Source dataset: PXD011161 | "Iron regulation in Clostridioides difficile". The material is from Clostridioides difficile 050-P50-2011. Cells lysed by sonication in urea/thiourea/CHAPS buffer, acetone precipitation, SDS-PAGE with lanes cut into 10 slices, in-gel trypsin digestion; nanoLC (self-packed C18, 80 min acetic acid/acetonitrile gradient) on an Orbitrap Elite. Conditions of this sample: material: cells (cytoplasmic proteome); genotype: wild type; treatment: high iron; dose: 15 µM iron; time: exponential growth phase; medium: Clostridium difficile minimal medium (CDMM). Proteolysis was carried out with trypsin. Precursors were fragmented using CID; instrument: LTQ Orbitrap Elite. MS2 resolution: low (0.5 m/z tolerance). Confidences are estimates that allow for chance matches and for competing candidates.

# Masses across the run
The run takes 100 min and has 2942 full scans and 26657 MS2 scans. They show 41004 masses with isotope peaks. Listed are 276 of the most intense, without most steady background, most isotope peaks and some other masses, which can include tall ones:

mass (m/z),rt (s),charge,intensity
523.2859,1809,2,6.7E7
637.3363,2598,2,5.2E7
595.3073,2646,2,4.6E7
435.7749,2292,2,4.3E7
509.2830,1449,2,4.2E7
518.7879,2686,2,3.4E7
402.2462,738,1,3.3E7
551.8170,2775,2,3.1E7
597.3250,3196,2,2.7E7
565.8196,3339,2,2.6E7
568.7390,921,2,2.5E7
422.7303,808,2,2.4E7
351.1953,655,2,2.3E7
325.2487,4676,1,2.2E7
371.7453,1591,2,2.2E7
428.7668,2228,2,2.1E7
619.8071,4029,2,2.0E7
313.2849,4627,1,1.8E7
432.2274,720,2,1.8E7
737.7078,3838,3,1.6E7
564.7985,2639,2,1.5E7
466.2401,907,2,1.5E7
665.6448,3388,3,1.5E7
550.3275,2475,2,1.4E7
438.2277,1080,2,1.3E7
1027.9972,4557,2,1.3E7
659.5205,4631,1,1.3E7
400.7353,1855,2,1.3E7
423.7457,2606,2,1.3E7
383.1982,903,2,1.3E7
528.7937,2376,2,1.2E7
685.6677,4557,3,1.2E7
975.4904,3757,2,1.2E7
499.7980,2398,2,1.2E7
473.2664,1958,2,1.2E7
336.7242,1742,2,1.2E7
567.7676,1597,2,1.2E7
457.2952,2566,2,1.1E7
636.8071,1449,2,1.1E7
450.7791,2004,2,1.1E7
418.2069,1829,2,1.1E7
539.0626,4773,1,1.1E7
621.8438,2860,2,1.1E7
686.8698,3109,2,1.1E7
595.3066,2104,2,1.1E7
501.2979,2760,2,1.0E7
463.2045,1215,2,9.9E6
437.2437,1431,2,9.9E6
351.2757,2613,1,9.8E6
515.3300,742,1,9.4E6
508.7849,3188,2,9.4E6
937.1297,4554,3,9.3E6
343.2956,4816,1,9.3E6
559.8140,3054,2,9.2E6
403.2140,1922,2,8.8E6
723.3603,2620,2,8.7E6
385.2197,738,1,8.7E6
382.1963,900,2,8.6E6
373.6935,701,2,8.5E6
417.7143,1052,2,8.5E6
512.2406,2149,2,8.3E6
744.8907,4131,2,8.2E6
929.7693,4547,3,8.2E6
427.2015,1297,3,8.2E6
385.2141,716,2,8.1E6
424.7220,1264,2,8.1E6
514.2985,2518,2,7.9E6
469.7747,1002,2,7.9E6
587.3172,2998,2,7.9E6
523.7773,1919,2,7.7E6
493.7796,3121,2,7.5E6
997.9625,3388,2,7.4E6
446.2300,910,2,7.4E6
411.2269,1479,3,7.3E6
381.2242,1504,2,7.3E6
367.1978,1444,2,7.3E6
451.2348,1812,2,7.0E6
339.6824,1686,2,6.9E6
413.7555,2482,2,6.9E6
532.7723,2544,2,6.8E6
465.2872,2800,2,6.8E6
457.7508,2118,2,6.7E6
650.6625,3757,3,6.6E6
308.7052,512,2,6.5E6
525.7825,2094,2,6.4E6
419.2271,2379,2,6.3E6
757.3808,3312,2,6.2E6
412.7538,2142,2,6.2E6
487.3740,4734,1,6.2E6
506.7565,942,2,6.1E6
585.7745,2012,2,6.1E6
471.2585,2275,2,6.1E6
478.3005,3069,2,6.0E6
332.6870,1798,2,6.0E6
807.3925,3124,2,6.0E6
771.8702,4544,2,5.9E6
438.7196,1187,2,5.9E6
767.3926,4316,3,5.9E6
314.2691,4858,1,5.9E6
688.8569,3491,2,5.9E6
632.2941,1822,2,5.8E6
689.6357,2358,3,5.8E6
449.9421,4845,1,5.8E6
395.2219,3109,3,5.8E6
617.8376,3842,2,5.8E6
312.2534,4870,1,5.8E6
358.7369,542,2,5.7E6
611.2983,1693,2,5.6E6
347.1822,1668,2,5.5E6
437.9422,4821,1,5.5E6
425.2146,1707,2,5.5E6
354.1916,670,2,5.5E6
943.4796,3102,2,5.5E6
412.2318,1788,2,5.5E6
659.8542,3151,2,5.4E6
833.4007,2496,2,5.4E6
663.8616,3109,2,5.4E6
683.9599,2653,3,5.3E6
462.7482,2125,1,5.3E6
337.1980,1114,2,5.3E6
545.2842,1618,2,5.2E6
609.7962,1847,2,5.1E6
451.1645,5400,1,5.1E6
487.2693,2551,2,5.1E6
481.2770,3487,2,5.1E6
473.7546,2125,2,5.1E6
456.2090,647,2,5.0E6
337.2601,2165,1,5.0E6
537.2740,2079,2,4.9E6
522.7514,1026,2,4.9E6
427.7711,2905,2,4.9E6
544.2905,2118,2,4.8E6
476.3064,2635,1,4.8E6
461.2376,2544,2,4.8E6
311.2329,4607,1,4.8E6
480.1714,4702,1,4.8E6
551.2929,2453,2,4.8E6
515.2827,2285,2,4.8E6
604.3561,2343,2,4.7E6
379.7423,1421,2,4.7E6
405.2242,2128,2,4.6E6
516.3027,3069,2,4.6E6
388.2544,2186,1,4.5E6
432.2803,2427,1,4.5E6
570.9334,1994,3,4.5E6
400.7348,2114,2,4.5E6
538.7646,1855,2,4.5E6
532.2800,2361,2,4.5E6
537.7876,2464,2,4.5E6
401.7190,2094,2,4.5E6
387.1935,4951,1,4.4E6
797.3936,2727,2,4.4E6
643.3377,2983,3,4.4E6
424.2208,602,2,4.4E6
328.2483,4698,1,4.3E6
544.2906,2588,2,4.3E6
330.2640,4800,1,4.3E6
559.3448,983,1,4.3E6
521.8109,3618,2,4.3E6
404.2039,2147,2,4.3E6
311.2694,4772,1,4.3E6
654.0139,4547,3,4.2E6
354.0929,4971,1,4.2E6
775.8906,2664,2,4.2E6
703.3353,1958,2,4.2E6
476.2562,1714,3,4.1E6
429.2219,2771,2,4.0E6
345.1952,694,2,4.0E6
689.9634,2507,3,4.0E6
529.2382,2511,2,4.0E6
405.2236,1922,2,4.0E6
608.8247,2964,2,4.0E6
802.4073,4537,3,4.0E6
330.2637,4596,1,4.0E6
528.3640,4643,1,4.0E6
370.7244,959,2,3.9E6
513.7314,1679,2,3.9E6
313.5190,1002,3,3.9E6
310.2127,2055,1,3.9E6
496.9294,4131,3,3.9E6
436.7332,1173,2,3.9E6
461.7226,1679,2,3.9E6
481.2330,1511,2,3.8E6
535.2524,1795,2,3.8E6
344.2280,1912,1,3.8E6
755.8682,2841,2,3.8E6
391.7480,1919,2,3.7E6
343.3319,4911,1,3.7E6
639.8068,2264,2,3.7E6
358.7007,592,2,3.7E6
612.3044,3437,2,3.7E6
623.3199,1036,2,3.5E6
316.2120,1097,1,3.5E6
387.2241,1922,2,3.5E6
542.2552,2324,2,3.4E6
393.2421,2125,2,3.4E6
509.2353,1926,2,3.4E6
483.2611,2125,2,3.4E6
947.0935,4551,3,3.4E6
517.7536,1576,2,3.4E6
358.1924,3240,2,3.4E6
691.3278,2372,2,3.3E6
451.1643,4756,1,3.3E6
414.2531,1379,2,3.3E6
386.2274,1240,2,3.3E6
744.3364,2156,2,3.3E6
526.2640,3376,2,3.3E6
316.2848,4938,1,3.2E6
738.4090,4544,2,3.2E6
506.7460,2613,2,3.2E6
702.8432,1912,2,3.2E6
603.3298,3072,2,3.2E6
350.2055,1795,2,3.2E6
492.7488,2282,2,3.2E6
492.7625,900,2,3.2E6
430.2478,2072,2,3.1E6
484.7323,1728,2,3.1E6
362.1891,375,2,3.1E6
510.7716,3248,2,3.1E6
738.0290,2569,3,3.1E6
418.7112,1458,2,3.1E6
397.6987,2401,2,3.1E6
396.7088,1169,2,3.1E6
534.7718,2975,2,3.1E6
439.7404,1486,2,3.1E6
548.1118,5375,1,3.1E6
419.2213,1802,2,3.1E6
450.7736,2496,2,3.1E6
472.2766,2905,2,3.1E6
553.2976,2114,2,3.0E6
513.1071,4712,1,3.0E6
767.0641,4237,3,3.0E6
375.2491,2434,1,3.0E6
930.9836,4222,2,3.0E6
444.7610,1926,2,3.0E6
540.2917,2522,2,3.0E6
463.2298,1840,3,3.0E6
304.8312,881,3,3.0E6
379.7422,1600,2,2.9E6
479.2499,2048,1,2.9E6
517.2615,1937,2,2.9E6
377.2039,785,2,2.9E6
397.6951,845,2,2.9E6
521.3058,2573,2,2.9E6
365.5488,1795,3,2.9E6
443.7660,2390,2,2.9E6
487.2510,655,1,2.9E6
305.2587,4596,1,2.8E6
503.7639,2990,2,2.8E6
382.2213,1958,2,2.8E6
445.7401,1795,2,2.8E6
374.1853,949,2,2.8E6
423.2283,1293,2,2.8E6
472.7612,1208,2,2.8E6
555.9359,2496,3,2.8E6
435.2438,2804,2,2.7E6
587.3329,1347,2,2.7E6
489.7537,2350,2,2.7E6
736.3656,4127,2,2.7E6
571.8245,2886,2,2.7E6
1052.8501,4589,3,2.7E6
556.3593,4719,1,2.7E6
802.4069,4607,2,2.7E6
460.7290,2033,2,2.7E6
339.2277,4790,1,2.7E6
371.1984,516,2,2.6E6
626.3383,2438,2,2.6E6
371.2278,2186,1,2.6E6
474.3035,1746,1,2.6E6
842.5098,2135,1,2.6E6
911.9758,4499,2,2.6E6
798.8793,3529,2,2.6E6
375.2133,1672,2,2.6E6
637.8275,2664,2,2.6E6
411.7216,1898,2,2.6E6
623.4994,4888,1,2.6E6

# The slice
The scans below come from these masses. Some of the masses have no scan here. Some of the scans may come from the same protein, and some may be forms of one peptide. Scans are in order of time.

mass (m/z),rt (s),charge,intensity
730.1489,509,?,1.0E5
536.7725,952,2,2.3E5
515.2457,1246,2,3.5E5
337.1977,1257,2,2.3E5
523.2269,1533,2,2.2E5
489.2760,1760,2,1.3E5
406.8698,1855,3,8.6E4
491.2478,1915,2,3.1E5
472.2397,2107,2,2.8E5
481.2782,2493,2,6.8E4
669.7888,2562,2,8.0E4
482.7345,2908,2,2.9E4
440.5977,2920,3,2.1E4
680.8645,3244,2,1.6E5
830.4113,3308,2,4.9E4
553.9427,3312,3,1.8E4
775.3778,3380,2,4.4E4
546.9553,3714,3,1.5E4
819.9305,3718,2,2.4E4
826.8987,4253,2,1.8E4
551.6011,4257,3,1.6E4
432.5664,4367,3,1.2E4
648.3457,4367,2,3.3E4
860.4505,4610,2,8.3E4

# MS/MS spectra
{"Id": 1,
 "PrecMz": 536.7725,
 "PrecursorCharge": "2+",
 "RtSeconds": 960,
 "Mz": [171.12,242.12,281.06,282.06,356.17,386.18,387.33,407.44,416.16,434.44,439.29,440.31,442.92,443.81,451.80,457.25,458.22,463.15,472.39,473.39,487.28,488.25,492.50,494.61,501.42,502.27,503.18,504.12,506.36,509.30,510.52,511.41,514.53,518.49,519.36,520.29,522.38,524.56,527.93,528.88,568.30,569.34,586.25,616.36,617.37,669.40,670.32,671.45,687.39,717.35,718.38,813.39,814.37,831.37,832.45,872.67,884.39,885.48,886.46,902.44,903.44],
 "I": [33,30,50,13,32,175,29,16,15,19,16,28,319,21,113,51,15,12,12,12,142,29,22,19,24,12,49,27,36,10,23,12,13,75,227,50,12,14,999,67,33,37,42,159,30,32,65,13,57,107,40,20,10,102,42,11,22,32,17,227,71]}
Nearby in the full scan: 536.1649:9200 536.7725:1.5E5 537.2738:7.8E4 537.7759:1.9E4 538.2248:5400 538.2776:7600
Candidate: AVANTETPNR (confidence 0.99)
Peak assignments: y3 +PNR = 386.18, y4 +T = 487.28, y5 +E = 616.36, y6 +T = 717.35, y7 +N = 831.37, y8 +A = 902.44, y8^2 = 451.80, y9^2 +V = 501.42, b2 +AV = 171.12, b3 +A = 242.12, b4 +N = 356.17, b5 +T = 457.25, b6 +E = 586.25, b7 +T = 687.39, y7-H2O = 813.39, y8-H2O = 884.39, y8-NH3 = 885.48, y8-H2O^2 = 442.92, b5-NH3 = 440.31, b6-H2O = 568.30, b6-NH3 = 569.34, b7-H2O = 669.40, b7-NH3 = 670.32, prec-H2O^2 = 527.93, y3 M+1 = 387.33, b5 M+1 = 458.22, y4 M+1 = 488.25, y5 M+1 = 617.37, b7-NH3 M+1 = 671.45, y6 M+1 = 718.38, y7 M+1 = 832.45, y8-NH3 M+1 = 886.46, y8 M+1 = 903.44

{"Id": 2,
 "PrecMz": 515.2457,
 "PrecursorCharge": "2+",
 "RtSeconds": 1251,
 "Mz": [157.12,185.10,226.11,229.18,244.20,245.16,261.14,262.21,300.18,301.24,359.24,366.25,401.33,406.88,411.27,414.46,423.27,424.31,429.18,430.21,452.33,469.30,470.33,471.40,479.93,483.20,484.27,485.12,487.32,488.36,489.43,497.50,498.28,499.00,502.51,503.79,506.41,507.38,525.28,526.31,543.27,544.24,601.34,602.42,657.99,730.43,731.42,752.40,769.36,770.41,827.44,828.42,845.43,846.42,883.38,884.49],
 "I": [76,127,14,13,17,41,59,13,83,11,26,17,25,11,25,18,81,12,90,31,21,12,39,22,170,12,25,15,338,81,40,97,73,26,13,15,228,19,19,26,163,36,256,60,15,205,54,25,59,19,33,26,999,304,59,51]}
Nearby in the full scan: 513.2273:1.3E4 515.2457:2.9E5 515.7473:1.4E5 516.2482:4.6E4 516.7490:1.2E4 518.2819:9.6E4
Candidate: ALDENPENK (confidence 0.99)
Peak assignments: y2 +NK = 261.14, y4 +PE = 487.32, y5 +N = 601.34, y6 +E = 730.43, y7 +D = 845.43, y7^2 = 423.27, y8^2 +L = 479.93, b2 +AL = 185.10, b3 +D = 300.18, b4 +E = 429.18, b5 +N = 543.27, b7 +PE = 769.36, b8 +N = 883.38, y4-NH3 = 470.33, y7-H2O = 827.44, b4-H2O = 411.27, b5-NH3 = 526.31, b7-NH3 = 752.40, a2 = 157.12, prec-H2O^2 = 506.41, b4 M+1 = 430.21, y4 M+1 = 488.36, b5 M+1 = 544.24, y5 M+1 = 602.42, y6 M+1 = 731.42, b7 M+1 = 770.41, y7 M+1 = 846.42

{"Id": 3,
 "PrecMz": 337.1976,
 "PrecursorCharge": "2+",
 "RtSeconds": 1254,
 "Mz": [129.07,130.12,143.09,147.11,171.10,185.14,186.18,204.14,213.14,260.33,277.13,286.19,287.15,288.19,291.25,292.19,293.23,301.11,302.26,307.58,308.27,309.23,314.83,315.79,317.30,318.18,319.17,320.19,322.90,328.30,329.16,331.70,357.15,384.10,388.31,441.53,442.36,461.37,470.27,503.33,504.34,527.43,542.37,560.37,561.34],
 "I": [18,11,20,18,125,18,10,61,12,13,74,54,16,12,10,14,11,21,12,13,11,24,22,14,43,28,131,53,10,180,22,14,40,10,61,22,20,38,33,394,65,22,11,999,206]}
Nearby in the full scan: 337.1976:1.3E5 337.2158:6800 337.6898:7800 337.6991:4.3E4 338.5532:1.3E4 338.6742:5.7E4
Candidate: IGDAIGK (confidence 0.99)
Peak assignments: y2 +GK = 204.14, y3 +I = 317.30, y4 +A = 388.31, y5 +D = 503.33, y6 +G = 560.37, b2 +IG = 171.10, b3 +D = 286.19, b4 +A = 357.15, b5 +I = 470.27, b6 +G = 527.43, a2 = 143.09, prec-H2O^2 = 328.30, y5 M+1 = 504.34, y6 M+1 = 561.34

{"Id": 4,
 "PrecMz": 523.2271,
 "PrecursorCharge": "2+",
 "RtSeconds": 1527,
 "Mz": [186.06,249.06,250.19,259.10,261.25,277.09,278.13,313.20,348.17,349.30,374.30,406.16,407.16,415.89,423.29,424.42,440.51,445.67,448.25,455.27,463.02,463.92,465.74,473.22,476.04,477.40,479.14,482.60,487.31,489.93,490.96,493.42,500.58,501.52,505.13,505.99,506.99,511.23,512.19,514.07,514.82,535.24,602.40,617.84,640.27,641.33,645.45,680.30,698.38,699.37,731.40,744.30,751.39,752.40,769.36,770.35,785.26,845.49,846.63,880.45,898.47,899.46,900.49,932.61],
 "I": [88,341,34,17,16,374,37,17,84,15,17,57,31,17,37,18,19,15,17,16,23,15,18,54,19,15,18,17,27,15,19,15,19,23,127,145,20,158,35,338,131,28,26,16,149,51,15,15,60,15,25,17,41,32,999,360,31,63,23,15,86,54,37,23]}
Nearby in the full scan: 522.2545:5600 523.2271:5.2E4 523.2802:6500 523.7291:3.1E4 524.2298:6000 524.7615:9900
Candidate: FEEEYSNK (confidence 0.99)
Peak assignments: y3 +SNK = 348.17, y4 +Y = 511.23, y5 +E = 640.27, y6 +E = 769.36, y7 +E = 898.47, b2 +FE = 277.09, b3 +E = 406.16, b4 +E = 535.24, b5 +Y = 698.38, b6 +S = 785.26, y6-H2O = 751.39, a2 = 249.06, prec-H2O^2 = 514.07, y4 M+1 = 512.19, y5 M+1 = 641.33, b5 M+1 = 699.37, y6 M+1 = 770.35

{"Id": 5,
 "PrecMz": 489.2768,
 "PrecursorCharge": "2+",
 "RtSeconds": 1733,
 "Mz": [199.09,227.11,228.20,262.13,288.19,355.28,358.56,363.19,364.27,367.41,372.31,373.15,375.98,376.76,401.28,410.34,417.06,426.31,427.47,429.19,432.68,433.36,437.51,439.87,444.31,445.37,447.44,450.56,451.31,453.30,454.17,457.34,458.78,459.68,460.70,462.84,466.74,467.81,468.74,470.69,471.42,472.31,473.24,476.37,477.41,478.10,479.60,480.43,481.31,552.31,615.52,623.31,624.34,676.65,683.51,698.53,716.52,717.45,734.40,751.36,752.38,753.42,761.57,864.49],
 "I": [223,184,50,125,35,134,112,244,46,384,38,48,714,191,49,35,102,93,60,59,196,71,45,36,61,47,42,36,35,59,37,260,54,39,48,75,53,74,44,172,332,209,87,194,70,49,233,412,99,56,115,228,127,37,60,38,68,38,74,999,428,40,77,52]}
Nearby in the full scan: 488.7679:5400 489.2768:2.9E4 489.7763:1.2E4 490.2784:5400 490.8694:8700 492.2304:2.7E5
Candidate: IIQM[Oxidation]ITSR (confidence 0.99)
Peak assignments: y2 +SR = 262.13, y3 +T = 363.19, y4 +I = 476.37, y5 +M[Oxidation] = 623.31, y6 +Q = 751.36, y6^2 = 375.98, y7 +I = 864.49, y7^2 = 432.68, b2 +II = 227.11, b3 +Q = 355.28, b6 +M[Oxidation]IT = 716.52, y6-NH3 = 734.40, y6-H2O^2 = 367.41, a2 = 199.09, prec-H2O^2 = 480.43, y3 M+1 = 364.27, y4 M+1 = 477.41, b6 M+1 = 717.45, y6 M+1 = 752.38

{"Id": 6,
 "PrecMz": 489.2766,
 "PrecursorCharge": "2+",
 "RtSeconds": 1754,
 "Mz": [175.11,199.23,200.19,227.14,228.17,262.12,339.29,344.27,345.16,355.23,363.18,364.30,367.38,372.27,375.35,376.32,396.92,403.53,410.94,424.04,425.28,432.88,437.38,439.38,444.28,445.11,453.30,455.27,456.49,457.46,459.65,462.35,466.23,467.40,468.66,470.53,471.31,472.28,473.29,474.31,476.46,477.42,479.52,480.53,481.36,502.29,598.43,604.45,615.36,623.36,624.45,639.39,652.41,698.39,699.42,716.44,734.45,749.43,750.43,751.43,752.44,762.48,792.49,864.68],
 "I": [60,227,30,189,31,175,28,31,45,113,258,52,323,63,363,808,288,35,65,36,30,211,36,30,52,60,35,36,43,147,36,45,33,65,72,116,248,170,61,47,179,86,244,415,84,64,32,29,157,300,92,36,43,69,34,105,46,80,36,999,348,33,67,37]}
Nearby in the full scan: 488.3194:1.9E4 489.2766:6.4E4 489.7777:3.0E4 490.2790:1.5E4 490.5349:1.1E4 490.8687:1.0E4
The same precursor as scan 5 and at about the same time. Recurring here: scan 5's b3, b6, y2, y3, y5, y6, y6^2 and y7^2.
Candidate: IIQM[Oxidation]ITSR (confidence 0.99)
Peak assignments: y1 +R = 175.11, y2 +S = 262.12, y3 +T = 363.18, y5 +M[Oxidation]I = 623.36, y6 +Q = 751.43, y6^2 = 376.32, y7^2 +I = 432.88, b2 +II = 227.14, b3 +Q = 355.23, b4 +M[Oxidation] = 502.29, b5 +I = 615.36, b6 +T = 716.44, y3-H2O = 345.16, y6-NH3 = 734.45, y6-H2O^2 = 367.38, b5-NH3 = 598.43, b6-H2O = 698.39, a2 = 199.23, prec-H2O^2 = 480.53, y3 M+1 = 364.30, y5 M+1 = 624.45, y6 M+1 = 752.44

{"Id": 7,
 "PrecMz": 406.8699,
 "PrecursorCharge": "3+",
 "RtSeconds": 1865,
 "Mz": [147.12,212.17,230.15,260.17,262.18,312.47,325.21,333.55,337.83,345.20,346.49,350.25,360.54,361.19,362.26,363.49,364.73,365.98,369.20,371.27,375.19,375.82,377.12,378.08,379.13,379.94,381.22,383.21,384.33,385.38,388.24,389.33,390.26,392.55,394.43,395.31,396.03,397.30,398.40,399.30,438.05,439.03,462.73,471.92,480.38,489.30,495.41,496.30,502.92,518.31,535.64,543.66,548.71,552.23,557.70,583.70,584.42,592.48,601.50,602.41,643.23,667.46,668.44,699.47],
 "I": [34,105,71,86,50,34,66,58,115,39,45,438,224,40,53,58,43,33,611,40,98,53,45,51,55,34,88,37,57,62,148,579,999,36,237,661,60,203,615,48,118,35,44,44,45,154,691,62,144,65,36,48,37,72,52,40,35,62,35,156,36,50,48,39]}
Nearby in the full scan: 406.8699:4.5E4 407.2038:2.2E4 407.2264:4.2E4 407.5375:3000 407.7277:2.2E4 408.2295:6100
Candidate: DNDSIREEIK (confidence 0.99)
Peak assignments: y1 +K = 147.12, y2 +I = 260.17, y3 +E = 389.33, y4 +E = 518.31, y5^2 +R = 337.83, y6^2 +I = 394.43, y7^2 +S = 438.05, y8^2 +D = 495.41, b2 +DN = 230.15, b3 +D = 345.20, b2-H2O = 212.17

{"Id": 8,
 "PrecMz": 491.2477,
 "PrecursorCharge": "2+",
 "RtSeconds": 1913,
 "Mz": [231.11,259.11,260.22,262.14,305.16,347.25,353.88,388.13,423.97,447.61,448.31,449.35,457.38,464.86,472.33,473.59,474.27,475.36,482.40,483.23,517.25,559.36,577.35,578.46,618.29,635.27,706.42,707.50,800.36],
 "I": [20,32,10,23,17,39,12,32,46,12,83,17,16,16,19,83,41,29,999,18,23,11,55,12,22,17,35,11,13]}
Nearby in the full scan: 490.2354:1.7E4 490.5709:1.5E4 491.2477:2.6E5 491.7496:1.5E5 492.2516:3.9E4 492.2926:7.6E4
Candidate: QFEETSLK (confidence 0.99)
Peak assignments: y3 +SLK = 347.25, y4 +T = 448.31, y5 +E = 577.35, y6 +E = 706.42, b5 = 635.27, b2-NH3 = 259.11, b3-NH3 = 388.13, b4-NH3 = 517.25, b5-NH3 = 618.29, prec-H2O^2 = 482.40, y4 M+1 = 449.35, y5 M+1 = 578.46, y6 M+1 = 707.50

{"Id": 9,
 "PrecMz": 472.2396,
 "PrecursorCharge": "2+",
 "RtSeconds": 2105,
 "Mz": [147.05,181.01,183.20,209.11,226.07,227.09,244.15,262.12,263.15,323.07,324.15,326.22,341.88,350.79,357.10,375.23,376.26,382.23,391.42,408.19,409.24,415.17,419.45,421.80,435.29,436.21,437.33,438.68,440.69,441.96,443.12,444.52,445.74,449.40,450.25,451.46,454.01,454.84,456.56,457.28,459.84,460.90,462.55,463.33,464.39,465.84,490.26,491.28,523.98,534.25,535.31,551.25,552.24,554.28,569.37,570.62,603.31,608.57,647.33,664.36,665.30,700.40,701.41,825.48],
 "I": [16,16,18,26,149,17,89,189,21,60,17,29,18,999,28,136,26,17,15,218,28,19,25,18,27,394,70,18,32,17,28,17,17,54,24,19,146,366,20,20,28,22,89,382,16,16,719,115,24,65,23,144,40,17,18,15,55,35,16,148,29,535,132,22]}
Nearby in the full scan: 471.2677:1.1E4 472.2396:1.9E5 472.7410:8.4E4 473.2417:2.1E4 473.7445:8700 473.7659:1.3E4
Candidate: ENPIDIDK (confidence 0.99)
Peak assignments: y2 +DK = 262.12, y3 +I = 375.23, y4 +D = 490.26, y5 +I = 603.31, y6 +P = 700.40, y6^2 = 350.79, y7^2 +N = 408.19, b2-H2O = 226.07, b3-H2O = 323.07, b4-H2O = 436.21, b5-H2O = 551.25, b6-H2O = 664.36, b2 or y2-H2O = 244.15, prec-H2O^2 = 463.33, y3 M+1 = 376.26, y4 M+1 = 491.28, y6 M+1 = 701.41

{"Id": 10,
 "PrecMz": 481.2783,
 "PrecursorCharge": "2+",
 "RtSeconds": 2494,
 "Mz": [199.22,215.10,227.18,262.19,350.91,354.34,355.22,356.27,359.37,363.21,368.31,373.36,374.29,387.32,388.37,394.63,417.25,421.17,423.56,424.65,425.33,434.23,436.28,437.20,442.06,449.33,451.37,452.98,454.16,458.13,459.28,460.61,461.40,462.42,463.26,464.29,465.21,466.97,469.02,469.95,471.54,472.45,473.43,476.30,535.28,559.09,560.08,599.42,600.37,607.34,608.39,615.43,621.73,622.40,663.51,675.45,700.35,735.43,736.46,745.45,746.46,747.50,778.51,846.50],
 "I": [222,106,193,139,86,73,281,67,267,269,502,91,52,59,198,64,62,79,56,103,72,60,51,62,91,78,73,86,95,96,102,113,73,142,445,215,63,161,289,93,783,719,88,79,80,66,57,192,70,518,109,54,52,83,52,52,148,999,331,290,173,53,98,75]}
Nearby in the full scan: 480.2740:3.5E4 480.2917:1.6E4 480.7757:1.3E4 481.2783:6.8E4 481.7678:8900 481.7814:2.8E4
Against scan 6, this peptide measures about 16.00 Da lighter. The peaks in common include that scan's b2, b3, y2 and y3. Moved by the same mass, divided by the ion's charge: that scan's b5 to 599.42, b6 to 700.35, y5 to 607.34, y6 to 735.43, y6^2 to 368.31.
Candidate: IIQMITSR (confidence 0.99)
Peak assignments: y2 +SR = 262.19, y3 +T = 363.21, y4 +I = 476.30, y5 +M = 607.34, y6 +Q = 735.43, y6^2 = 368.31, b2 +II = 227.18, b3 +Q = 355.22, b5 +MI = 599.42, b6 +T = 700.35, y4-NH3 = 459.28, a2 = 199.22, b3 M+1 = 356.27, b5 M+1 = 600.37, y5 M+1 = 608.39, y6 M+1 = 736.46

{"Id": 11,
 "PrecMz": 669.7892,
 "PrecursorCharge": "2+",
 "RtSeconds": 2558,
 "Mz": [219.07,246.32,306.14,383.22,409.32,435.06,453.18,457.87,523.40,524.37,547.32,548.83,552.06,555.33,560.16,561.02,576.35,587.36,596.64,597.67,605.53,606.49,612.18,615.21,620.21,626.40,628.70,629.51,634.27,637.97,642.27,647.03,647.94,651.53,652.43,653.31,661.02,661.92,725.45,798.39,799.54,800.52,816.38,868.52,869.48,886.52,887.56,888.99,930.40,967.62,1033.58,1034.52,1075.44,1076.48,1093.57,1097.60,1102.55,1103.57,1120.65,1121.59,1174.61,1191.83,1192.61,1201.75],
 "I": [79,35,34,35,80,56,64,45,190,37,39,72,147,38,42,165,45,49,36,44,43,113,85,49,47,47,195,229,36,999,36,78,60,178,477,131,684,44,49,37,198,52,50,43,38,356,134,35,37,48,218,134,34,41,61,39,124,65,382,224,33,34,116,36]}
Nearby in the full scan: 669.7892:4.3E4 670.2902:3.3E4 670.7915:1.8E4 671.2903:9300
Candidate: MSSM[Oxidation]SFENYVK (confidence 0.50) or M[Oxidation]ASM[Oxidation]SFENYVK (confidence 0.40)
More than one sequence is compatible with the scan.
Peak assignments, assuming the first: y2 +VK = 246.32, y3 +Y = 409.32, y4 +N = 523.40, y5 +E = 652.43, y6 +F = 799.54, y7 +S = 886.52, y8 +M[Oxidation] = 1033.58, y9 +S = 1120.65, y9^2 = 561.02, b2 +MS = 219.07, b3 +S = 306.14, b4 +M[Oxidation] = 453.18, b7 +SFE = 816.38, b8 +N = 930.40, b9 +Y = 1093.57, b10 +V = 1192.61, y7-H2O = 868.52, y9-H2O = 1102.55, y9-H2O^2 = 552.06, b7-H2O = 798.39, b9-H2O = 1075.44, b9-NH3 = 1076.48, b10-H2O = 1174.61, prec-H2O^2 = 661.02, y4 M+1 = 524.37, y5 M+1 = 653.31, y6 M+1 = 800.52, y7 M+1 = 887.56, y8 M+1 = 1034.52, y9 M+1 = 1121.59

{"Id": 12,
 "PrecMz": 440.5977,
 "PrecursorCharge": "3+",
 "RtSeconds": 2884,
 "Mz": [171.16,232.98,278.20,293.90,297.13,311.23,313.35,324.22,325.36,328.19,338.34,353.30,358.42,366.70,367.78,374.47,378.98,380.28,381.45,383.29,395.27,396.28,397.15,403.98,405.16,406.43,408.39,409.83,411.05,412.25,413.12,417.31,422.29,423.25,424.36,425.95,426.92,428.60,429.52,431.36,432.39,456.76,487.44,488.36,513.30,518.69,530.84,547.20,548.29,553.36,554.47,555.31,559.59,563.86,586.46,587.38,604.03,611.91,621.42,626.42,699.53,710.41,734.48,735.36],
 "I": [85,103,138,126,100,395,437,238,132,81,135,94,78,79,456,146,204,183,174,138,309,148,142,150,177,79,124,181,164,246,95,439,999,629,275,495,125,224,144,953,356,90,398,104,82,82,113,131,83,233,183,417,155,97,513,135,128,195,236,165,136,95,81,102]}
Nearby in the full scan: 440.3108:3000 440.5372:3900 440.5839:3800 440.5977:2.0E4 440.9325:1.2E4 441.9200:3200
Candidate: HLQNQLVLLNK (confidence 0.98)
Peak assignments: y3 +LNK = 374.47, y4 +L = 487.44, y5 +V = 586.46, y5^2 = 293.90, y6 +L = 699.53, b5 = 621.42, b5^2 = 311.23, b6 +L = 734.48, b6^2 = 367.78, b7^2 +V = 417.31, y4 M+1 = 488.36

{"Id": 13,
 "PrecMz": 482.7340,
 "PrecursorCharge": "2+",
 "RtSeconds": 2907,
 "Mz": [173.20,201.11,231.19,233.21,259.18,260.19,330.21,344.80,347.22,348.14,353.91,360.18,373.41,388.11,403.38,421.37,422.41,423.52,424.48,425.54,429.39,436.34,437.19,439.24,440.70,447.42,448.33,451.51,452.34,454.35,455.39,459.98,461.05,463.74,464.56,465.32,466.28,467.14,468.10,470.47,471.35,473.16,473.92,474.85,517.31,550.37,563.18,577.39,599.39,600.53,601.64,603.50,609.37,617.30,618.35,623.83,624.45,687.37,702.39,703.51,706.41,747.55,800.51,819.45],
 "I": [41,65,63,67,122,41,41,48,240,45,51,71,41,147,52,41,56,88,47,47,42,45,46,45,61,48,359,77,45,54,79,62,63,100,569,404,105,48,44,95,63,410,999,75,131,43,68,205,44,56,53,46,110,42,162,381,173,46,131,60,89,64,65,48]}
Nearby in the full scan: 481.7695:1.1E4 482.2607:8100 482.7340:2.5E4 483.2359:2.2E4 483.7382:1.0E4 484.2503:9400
Relative to scan 8, the neutral mass is about 17.03 Da lighter. Shared peaks include that scan's y3, y4, y5 and y6. Shifted by that mass: scan 8's b5 to 618.35.
Candidate: [Gln->pyro-Glu]-QFEETSLK (confidence 0.99)
Peak assignments: y3 +SLK = 347.22, y4 +T = 448.33, y5 +E = 577.39, y6 +E = 706.41, b2 +[Gln->pyro-Glu]-QF = 259.18, b3 +E = 388.11, b4 +E = 517.31, b5 +T = 618.35, y3-NH3 = 330.21, b6-H2O = 687.37, a2 = 231.19, a3 = 360.18, prec-H2O^2 = 473.92

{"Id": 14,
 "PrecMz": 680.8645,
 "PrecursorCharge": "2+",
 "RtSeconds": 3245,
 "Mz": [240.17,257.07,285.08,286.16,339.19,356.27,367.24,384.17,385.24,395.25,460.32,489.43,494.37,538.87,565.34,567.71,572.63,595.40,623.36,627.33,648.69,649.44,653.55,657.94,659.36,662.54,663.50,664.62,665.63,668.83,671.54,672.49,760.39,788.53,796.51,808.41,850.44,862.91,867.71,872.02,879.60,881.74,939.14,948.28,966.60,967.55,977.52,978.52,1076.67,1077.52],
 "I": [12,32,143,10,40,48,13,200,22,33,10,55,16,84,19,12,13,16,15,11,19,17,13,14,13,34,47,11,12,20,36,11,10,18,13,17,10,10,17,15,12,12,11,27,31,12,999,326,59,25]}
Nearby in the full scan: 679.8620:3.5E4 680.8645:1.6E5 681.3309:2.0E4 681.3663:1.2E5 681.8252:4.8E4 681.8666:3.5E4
Candidate: GNIVPSDIAVGYR (confidence 0.99)
Peak assignments: y3 +GYR = 395.25, y9 = 977.52, y9^2 = 489.43, y10 +V = 1076.67, y10^2 = 538.87, b3 +GNI = 285.08, b4 +V = 384.17, b10 = 966.60, a3 = 257.07, a4 = 356.27, b4 M+1 = 385.24, b10 M+1 = 967.55, y9 M+1 = 978.52, y10 M+1 = 1077.52

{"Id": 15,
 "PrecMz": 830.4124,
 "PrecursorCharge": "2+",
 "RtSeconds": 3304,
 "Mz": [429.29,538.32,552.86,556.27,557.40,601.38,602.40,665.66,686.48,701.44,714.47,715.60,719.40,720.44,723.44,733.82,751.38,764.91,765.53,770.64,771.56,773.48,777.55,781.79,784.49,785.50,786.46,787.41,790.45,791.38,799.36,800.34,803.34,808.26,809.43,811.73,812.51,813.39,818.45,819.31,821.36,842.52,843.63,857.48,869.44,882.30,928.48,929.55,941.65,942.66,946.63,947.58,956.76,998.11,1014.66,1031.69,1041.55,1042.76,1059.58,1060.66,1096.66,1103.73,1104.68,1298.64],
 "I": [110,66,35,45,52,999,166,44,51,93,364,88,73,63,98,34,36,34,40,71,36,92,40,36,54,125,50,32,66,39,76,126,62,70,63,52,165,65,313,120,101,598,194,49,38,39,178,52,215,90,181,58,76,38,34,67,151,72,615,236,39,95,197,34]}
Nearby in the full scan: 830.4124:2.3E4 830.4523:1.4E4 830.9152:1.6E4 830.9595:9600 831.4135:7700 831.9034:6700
Candidate: TGYYAYVGALPGGSQR (confidence 0.90)
Peak assignments: y6 = 601.38, y7 +L = 714.47, y8 +A = 785.50, y9 +G = 842.52, y10 +V = 941.65, y11 +Y = 1104.68, y11^2 = 552.86, b5 = 556.27, b6 +Y = 719.40, b7 +V = 818.45, b9 +GA = 946.63, b10 +L = 1059.58, y4-H2O = 429.29, b5-H2O = 538.32, b6-H2O = 701.44, b7-H2O = 800.34, b8-H2O = 857.48, b9-H2O = 928.48, b10-H2O = 1041.55, a7 = 790.45, prec-H2O^2 = 821.36, y6 M+1 = 602.40, y7 M+1 = 715.60, y8 M+1 = 786.46, b7 M+1 = 819.31, y9 M+1 = 843.63, b9-H2O M+1 = 929.55, y10 M+1 = 942.66, b9 M+1 = 947.58, b10 M+1 = 1060.66

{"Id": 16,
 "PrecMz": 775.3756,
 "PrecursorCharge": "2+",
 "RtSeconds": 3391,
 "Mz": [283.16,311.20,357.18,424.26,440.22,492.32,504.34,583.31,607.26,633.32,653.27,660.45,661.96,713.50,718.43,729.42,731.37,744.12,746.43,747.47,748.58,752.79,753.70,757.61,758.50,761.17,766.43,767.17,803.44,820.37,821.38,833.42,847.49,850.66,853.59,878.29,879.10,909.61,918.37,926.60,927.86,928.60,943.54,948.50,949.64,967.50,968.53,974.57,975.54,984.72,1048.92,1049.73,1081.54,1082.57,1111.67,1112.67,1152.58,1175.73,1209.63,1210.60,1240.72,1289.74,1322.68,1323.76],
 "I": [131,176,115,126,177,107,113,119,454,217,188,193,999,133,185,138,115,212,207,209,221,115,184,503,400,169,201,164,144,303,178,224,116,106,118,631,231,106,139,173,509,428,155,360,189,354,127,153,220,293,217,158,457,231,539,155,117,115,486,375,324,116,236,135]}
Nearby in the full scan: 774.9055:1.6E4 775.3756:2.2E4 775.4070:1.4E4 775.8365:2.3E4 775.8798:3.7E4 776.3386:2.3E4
Candidate: LNLGANFNVDTDEK (confidence 0.99)
Peak assignments: y4 = 492.32, y5 +D = 607.26, y7 +NV = 820.37, y8 +F = 967.50, y9 +N = 1081.54, y10 +A = 1152.58, y11 +G = 1209.63, y12 +L = 1322.68, y12^2 = 661.96, b6 = 583.31, b9 +FNV = 943.54, y7-NH3 = 803.44, b7-NH3 = 713.50, b9-NH3 = 926.60, prec-H2O^2 = 766.43, y7 M+1 = 821.38, y8 M+1 = 968.53, y9 M+1 = 1082.57, y11 M+1 = 1210.60, y12 M+1 = 1323.76

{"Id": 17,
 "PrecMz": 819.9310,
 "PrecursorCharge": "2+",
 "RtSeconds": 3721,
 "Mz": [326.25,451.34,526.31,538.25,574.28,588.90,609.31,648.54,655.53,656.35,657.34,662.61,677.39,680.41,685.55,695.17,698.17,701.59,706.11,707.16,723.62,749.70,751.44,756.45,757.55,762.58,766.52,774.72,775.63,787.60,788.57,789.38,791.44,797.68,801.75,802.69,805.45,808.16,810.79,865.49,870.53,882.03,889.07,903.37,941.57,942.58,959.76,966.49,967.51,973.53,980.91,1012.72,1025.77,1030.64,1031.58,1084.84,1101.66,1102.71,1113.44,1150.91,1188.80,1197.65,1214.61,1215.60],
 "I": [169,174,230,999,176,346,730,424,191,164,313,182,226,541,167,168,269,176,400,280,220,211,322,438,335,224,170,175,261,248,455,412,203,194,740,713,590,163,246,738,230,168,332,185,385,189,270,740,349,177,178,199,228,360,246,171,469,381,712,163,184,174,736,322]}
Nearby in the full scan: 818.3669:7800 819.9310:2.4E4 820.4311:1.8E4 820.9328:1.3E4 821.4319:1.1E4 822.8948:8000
Candidate: LLVVTFTNAAASEM[Oxidation]R (confidence 0.99)
Peak assignments: y3 +EM[Oxidation]R = 451.34, y4 +S = 538.25, y5 +A = 609.31, y6 +A = 680.41, y7 +A = 751.44, y8 +N = 865.49, y9 +T = 966.49, y10 +F = 1113.44, y11 +T = 1214.61, y12^2 +V = 657.34, b3 +LLV = 326.25, b5 +VT = 526.31, b10 = 1030.64, b11 +A = 1101.66, b12 +S = 1188.80, b6-H2O = 655.53, b8-H2O = 870.53, b9-H2O = 941.57, b10-H2O = 1012.72, y9 M+1 = 967.51, b10 M+1 = 1031.58, b11 M+1 = 1102.71, y11 M+1 = 1215.60

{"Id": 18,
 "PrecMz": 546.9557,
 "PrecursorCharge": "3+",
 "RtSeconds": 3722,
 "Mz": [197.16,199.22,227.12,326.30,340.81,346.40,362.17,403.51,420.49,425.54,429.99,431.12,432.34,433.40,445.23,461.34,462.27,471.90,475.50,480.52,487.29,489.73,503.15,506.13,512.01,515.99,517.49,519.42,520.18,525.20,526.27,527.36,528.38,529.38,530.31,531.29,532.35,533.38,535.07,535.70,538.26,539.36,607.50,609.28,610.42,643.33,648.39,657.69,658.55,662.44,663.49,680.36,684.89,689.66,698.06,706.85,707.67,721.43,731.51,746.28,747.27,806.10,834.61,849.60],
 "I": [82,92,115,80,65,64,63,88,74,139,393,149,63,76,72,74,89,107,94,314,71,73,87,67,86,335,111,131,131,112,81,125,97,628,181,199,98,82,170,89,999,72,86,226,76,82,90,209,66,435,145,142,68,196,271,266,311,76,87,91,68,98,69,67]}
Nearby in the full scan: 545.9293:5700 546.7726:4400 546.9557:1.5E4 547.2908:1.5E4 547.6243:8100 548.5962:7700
The same neutral mass as scan 17, at another charge and at about the same time. Shared peaks include that scan's b3, y4, y5 and y6.
Candidate: LLVVTFTNAAASEM[Oxidation]R (confidence 0.99)
Peak assignments: y4 = 538.26, y5 +A = 609.28, y6 +A = 680.36, y6^2 = 340.81, y8^2 +NA = 433.40, y13^2 = 706.85, b2 +LL = 227.12, b3 +V = 326.30, b9^2 = 480.52, b10^2 +A = 515.99, a2 = 199.22, y4 M+1 = 539.36, y5 M+1 = 610.42

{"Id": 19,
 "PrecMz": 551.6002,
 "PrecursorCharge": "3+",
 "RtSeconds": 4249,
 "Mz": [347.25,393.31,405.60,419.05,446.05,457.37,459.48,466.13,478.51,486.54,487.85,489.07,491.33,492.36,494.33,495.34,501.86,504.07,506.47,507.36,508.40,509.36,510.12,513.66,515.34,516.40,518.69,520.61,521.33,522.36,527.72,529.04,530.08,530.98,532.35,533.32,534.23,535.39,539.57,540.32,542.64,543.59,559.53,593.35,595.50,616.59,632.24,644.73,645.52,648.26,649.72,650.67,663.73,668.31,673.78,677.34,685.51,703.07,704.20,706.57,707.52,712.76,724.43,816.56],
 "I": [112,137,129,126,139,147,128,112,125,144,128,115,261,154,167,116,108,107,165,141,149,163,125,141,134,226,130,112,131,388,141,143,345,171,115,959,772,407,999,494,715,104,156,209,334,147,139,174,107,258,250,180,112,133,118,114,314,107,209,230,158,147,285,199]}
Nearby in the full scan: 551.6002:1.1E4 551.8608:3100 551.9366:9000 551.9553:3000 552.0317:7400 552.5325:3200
Candidate: EVESIEELETFAEK (confidence 0.95)
Peak assignments: y3 +AEK = 347.25, y4 +F = 494.33, y5 +T = 595.50, y6 +E = 724.43, b7 = 816.56, b9^2 +LE = 530.08

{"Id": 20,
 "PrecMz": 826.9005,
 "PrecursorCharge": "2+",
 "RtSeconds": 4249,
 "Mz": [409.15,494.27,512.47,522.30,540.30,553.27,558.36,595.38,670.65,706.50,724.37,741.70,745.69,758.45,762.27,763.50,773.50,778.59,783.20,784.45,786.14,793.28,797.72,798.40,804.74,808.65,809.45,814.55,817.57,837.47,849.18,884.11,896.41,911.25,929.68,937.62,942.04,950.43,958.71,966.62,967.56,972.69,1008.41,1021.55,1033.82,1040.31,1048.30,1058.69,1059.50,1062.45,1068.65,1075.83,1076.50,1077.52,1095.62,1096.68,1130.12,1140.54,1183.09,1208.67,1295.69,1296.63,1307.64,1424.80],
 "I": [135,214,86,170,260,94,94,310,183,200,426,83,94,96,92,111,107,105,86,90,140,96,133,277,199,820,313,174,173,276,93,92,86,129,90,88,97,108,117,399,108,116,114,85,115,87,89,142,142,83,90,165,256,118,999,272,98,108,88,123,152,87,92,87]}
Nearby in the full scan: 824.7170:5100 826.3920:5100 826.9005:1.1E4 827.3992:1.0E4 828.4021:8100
The same neutral mass as scan 19, in a different charge state and at about the same time. The peaks in common include scan 19's y4, y5 and y6.
Candidate: EVESIEELETFAEK (confidence 0.99)
Peak assignments: y4 = 494.27, y5 +T = 595.38, y6 +E = 724.37, y7 +L = 837.47, y8 +E = 966.62, y9 +E = 1095.62, y10 +I = 1208.67, y11 +S = 1295.69, y12 +E = 1424.80, b5 = 558.36, b9 = 1058.69, b5-H2O = 540.30, b7-H2O = 798.40, y8 M+1 = 967.56, y9 M+1 = 1096.68, y11 M+1 = 1296.63

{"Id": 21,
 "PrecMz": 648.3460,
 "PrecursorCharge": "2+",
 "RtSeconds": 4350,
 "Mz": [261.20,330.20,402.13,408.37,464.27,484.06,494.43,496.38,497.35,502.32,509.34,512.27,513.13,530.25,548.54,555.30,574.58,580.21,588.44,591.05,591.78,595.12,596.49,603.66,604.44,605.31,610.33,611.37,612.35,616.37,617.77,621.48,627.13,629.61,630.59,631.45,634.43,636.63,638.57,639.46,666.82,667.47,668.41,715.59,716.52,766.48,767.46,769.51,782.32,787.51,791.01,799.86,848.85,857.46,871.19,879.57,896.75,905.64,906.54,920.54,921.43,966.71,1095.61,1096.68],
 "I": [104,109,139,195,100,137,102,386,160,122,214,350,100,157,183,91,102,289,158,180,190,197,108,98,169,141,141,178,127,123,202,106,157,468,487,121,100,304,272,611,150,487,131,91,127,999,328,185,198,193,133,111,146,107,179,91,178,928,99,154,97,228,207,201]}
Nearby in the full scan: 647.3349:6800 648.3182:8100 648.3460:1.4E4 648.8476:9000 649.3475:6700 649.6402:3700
Candidate: SLESIVSATFNK (confidence 0.99)
Peak assignments: y2 +NK = 261.20, y3 +F = 408.37, y4 +T = 509.34, y6 +SA = 667.47, y7 +V = 766.48, y8 +I = 879.57, y9 +S = 966.71, y9^2 = 484.06, y10 +E = 1095.61, y10^2 = 548.54, b3 +SLE = 330.20, b5 +SI = 530.25, b6 +V = 629.61, b7 +S = 716.52, b8 +A = 787.51, b5-H2O = 512.27, b6-H2O = 611.37, b8-H2O = 769.51, a5 = 502.32, prec-H2O^2 = 639.46, b5-H2O M+1 = 513.13, y6 M+1 = 668.41, y7 M+1 = 767.46

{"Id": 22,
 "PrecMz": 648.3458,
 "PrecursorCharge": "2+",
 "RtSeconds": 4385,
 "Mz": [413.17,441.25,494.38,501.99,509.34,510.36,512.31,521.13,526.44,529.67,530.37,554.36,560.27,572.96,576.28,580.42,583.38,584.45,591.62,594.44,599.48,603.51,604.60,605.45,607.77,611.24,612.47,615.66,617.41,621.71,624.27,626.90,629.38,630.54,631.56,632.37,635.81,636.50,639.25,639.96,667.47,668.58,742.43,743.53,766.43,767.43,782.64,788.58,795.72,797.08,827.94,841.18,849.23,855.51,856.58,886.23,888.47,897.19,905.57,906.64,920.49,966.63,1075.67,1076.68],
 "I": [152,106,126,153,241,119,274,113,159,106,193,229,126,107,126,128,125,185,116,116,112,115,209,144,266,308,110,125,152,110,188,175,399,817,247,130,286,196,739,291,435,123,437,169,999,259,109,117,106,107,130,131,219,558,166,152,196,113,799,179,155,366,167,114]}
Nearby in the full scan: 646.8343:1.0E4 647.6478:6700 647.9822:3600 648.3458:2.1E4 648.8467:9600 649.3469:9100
Same precursor as scan 21. Recurring here: that scan's b5, b6, y4, y6, y7 and y9.
Candidate: SLESIVSATFNK (confidence 0.99)
Peak assignments: y4 = 509.34, y5 +A = 580.42, y6 +S = 667.47, y7 +V = 766.43, y9 +SI = 966.63, b5 = 530.37, b6 +V = 629.38, b9 +SAT = 888.47, b5-H2O = 512.31, prec-H2O^2 = 639.25, y6 M+1 = 668.58, y7 M+1 = 767.43

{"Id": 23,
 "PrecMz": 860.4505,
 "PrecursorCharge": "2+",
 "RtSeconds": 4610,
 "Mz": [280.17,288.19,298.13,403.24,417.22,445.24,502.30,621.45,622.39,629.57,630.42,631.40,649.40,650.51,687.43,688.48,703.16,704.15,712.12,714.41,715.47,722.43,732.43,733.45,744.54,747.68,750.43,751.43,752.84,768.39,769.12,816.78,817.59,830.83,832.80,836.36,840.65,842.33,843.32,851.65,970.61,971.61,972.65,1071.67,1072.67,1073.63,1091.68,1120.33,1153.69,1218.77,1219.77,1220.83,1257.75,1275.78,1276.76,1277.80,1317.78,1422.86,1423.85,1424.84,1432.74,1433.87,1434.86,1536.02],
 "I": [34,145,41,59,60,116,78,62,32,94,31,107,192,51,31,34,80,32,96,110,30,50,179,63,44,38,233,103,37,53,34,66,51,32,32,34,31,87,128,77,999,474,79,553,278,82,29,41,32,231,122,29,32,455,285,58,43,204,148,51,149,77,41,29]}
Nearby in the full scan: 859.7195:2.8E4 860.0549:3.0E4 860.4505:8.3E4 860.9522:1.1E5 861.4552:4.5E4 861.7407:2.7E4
Candidate: SPIFGFTPEDLIDIR (confidence 0.99)
Peak assignments: y2 +IR = 288.19, y3 +D = 403.24, y5 +LI = 629.57, y6 +D = 744.54, y8 +PE = 970.61, y9 +T = 1071.67, y10 +F = 1218.77, y11 +G = 1275.78, y12 +F = 1422.86, y12^2 = 712.12, y13 +I = 1536.02, b3 +SPI = 298.13, b4 +F = 445.24, b5 +G = 502.30, b6 +F = 649.40, b7 +T = 750.43, b10 +PED = 1091.68, b12 +LI = 1317.78, b13 +D = 1432.74, y11-H2O = 1257.75, b3-H2O = 280.17, b6-H2O = 631.40, b7-H2O = 732.43, a6 = 621.45, a7 = 722.43, prec-H2O^2 = 851.65, y5 M+1 = 630.42, b6 M+1 = 650.51, b7 M+1 = 751.43, y8 M+1 = 971.61, y9 M+1 = 1072.67, y10 M+1 = 1219.77, y11 M+1 = 1276.76, y12 M+1 = 1423.85, b13 M+1 = 1433.87

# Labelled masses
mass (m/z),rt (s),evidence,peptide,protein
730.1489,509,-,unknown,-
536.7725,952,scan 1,AVANTETPNR,addA
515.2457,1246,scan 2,ALDENPENK,addA
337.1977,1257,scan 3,IGDAIGK,addA
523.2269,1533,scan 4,FEEEYSNK,addA
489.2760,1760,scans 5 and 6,IIQM[Oxidation]ITSR,addA
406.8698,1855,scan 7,DNDSIREEIK,addA
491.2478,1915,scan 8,QFEETSLK,addA
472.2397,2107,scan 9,ENPIDIDK,addA
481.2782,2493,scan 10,IIQMITSR,addA
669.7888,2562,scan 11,MSSM[Oxidation]SFENYVK (only a guess),-
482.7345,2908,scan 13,[Gln->pyro-Glu]-QFEETSLK,addA
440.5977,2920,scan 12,HLQNQLVLLNK,addA
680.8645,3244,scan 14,GNIVPSDIAVGYR,addA
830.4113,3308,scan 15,TGYYAYVGALPGGSQR,addA
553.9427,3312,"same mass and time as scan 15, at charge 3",TGYYAYVGALPGGSQR,addA
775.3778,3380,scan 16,LNLGANFNVDTDEK,addA
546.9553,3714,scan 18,LLVVTFTNAAASEM[Oxidation]R,addA
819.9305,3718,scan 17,LLVVTFTNAAASEM[Oxidation]R,addA
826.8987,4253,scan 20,EVESIEELETFAEK,addA
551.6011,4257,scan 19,EVESIEELETFAEK,addA
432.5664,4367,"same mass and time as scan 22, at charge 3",SLESIVSATFNK,addA
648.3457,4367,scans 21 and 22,SLESIVSATFNK,addA
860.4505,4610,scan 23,SPIFGFTPEDLIDIR,addA

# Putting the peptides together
- Scans 1, 2, 3, 4, 5, 6, 7, 8, 9, 10, 12, 13, 14, 15, 16, 17, 18, 19, 20, 21, 22 and 23: 16 peptides of ATP-dependent helicase/nuclease subunit A (addA, Q18AN9). These scans cover residues 39-69, 72-98, 238-251, 317-338, 354-361, 388-400, 424-433, 511-524, 676-690, 762-777 and 790-797 of its 1275 residues.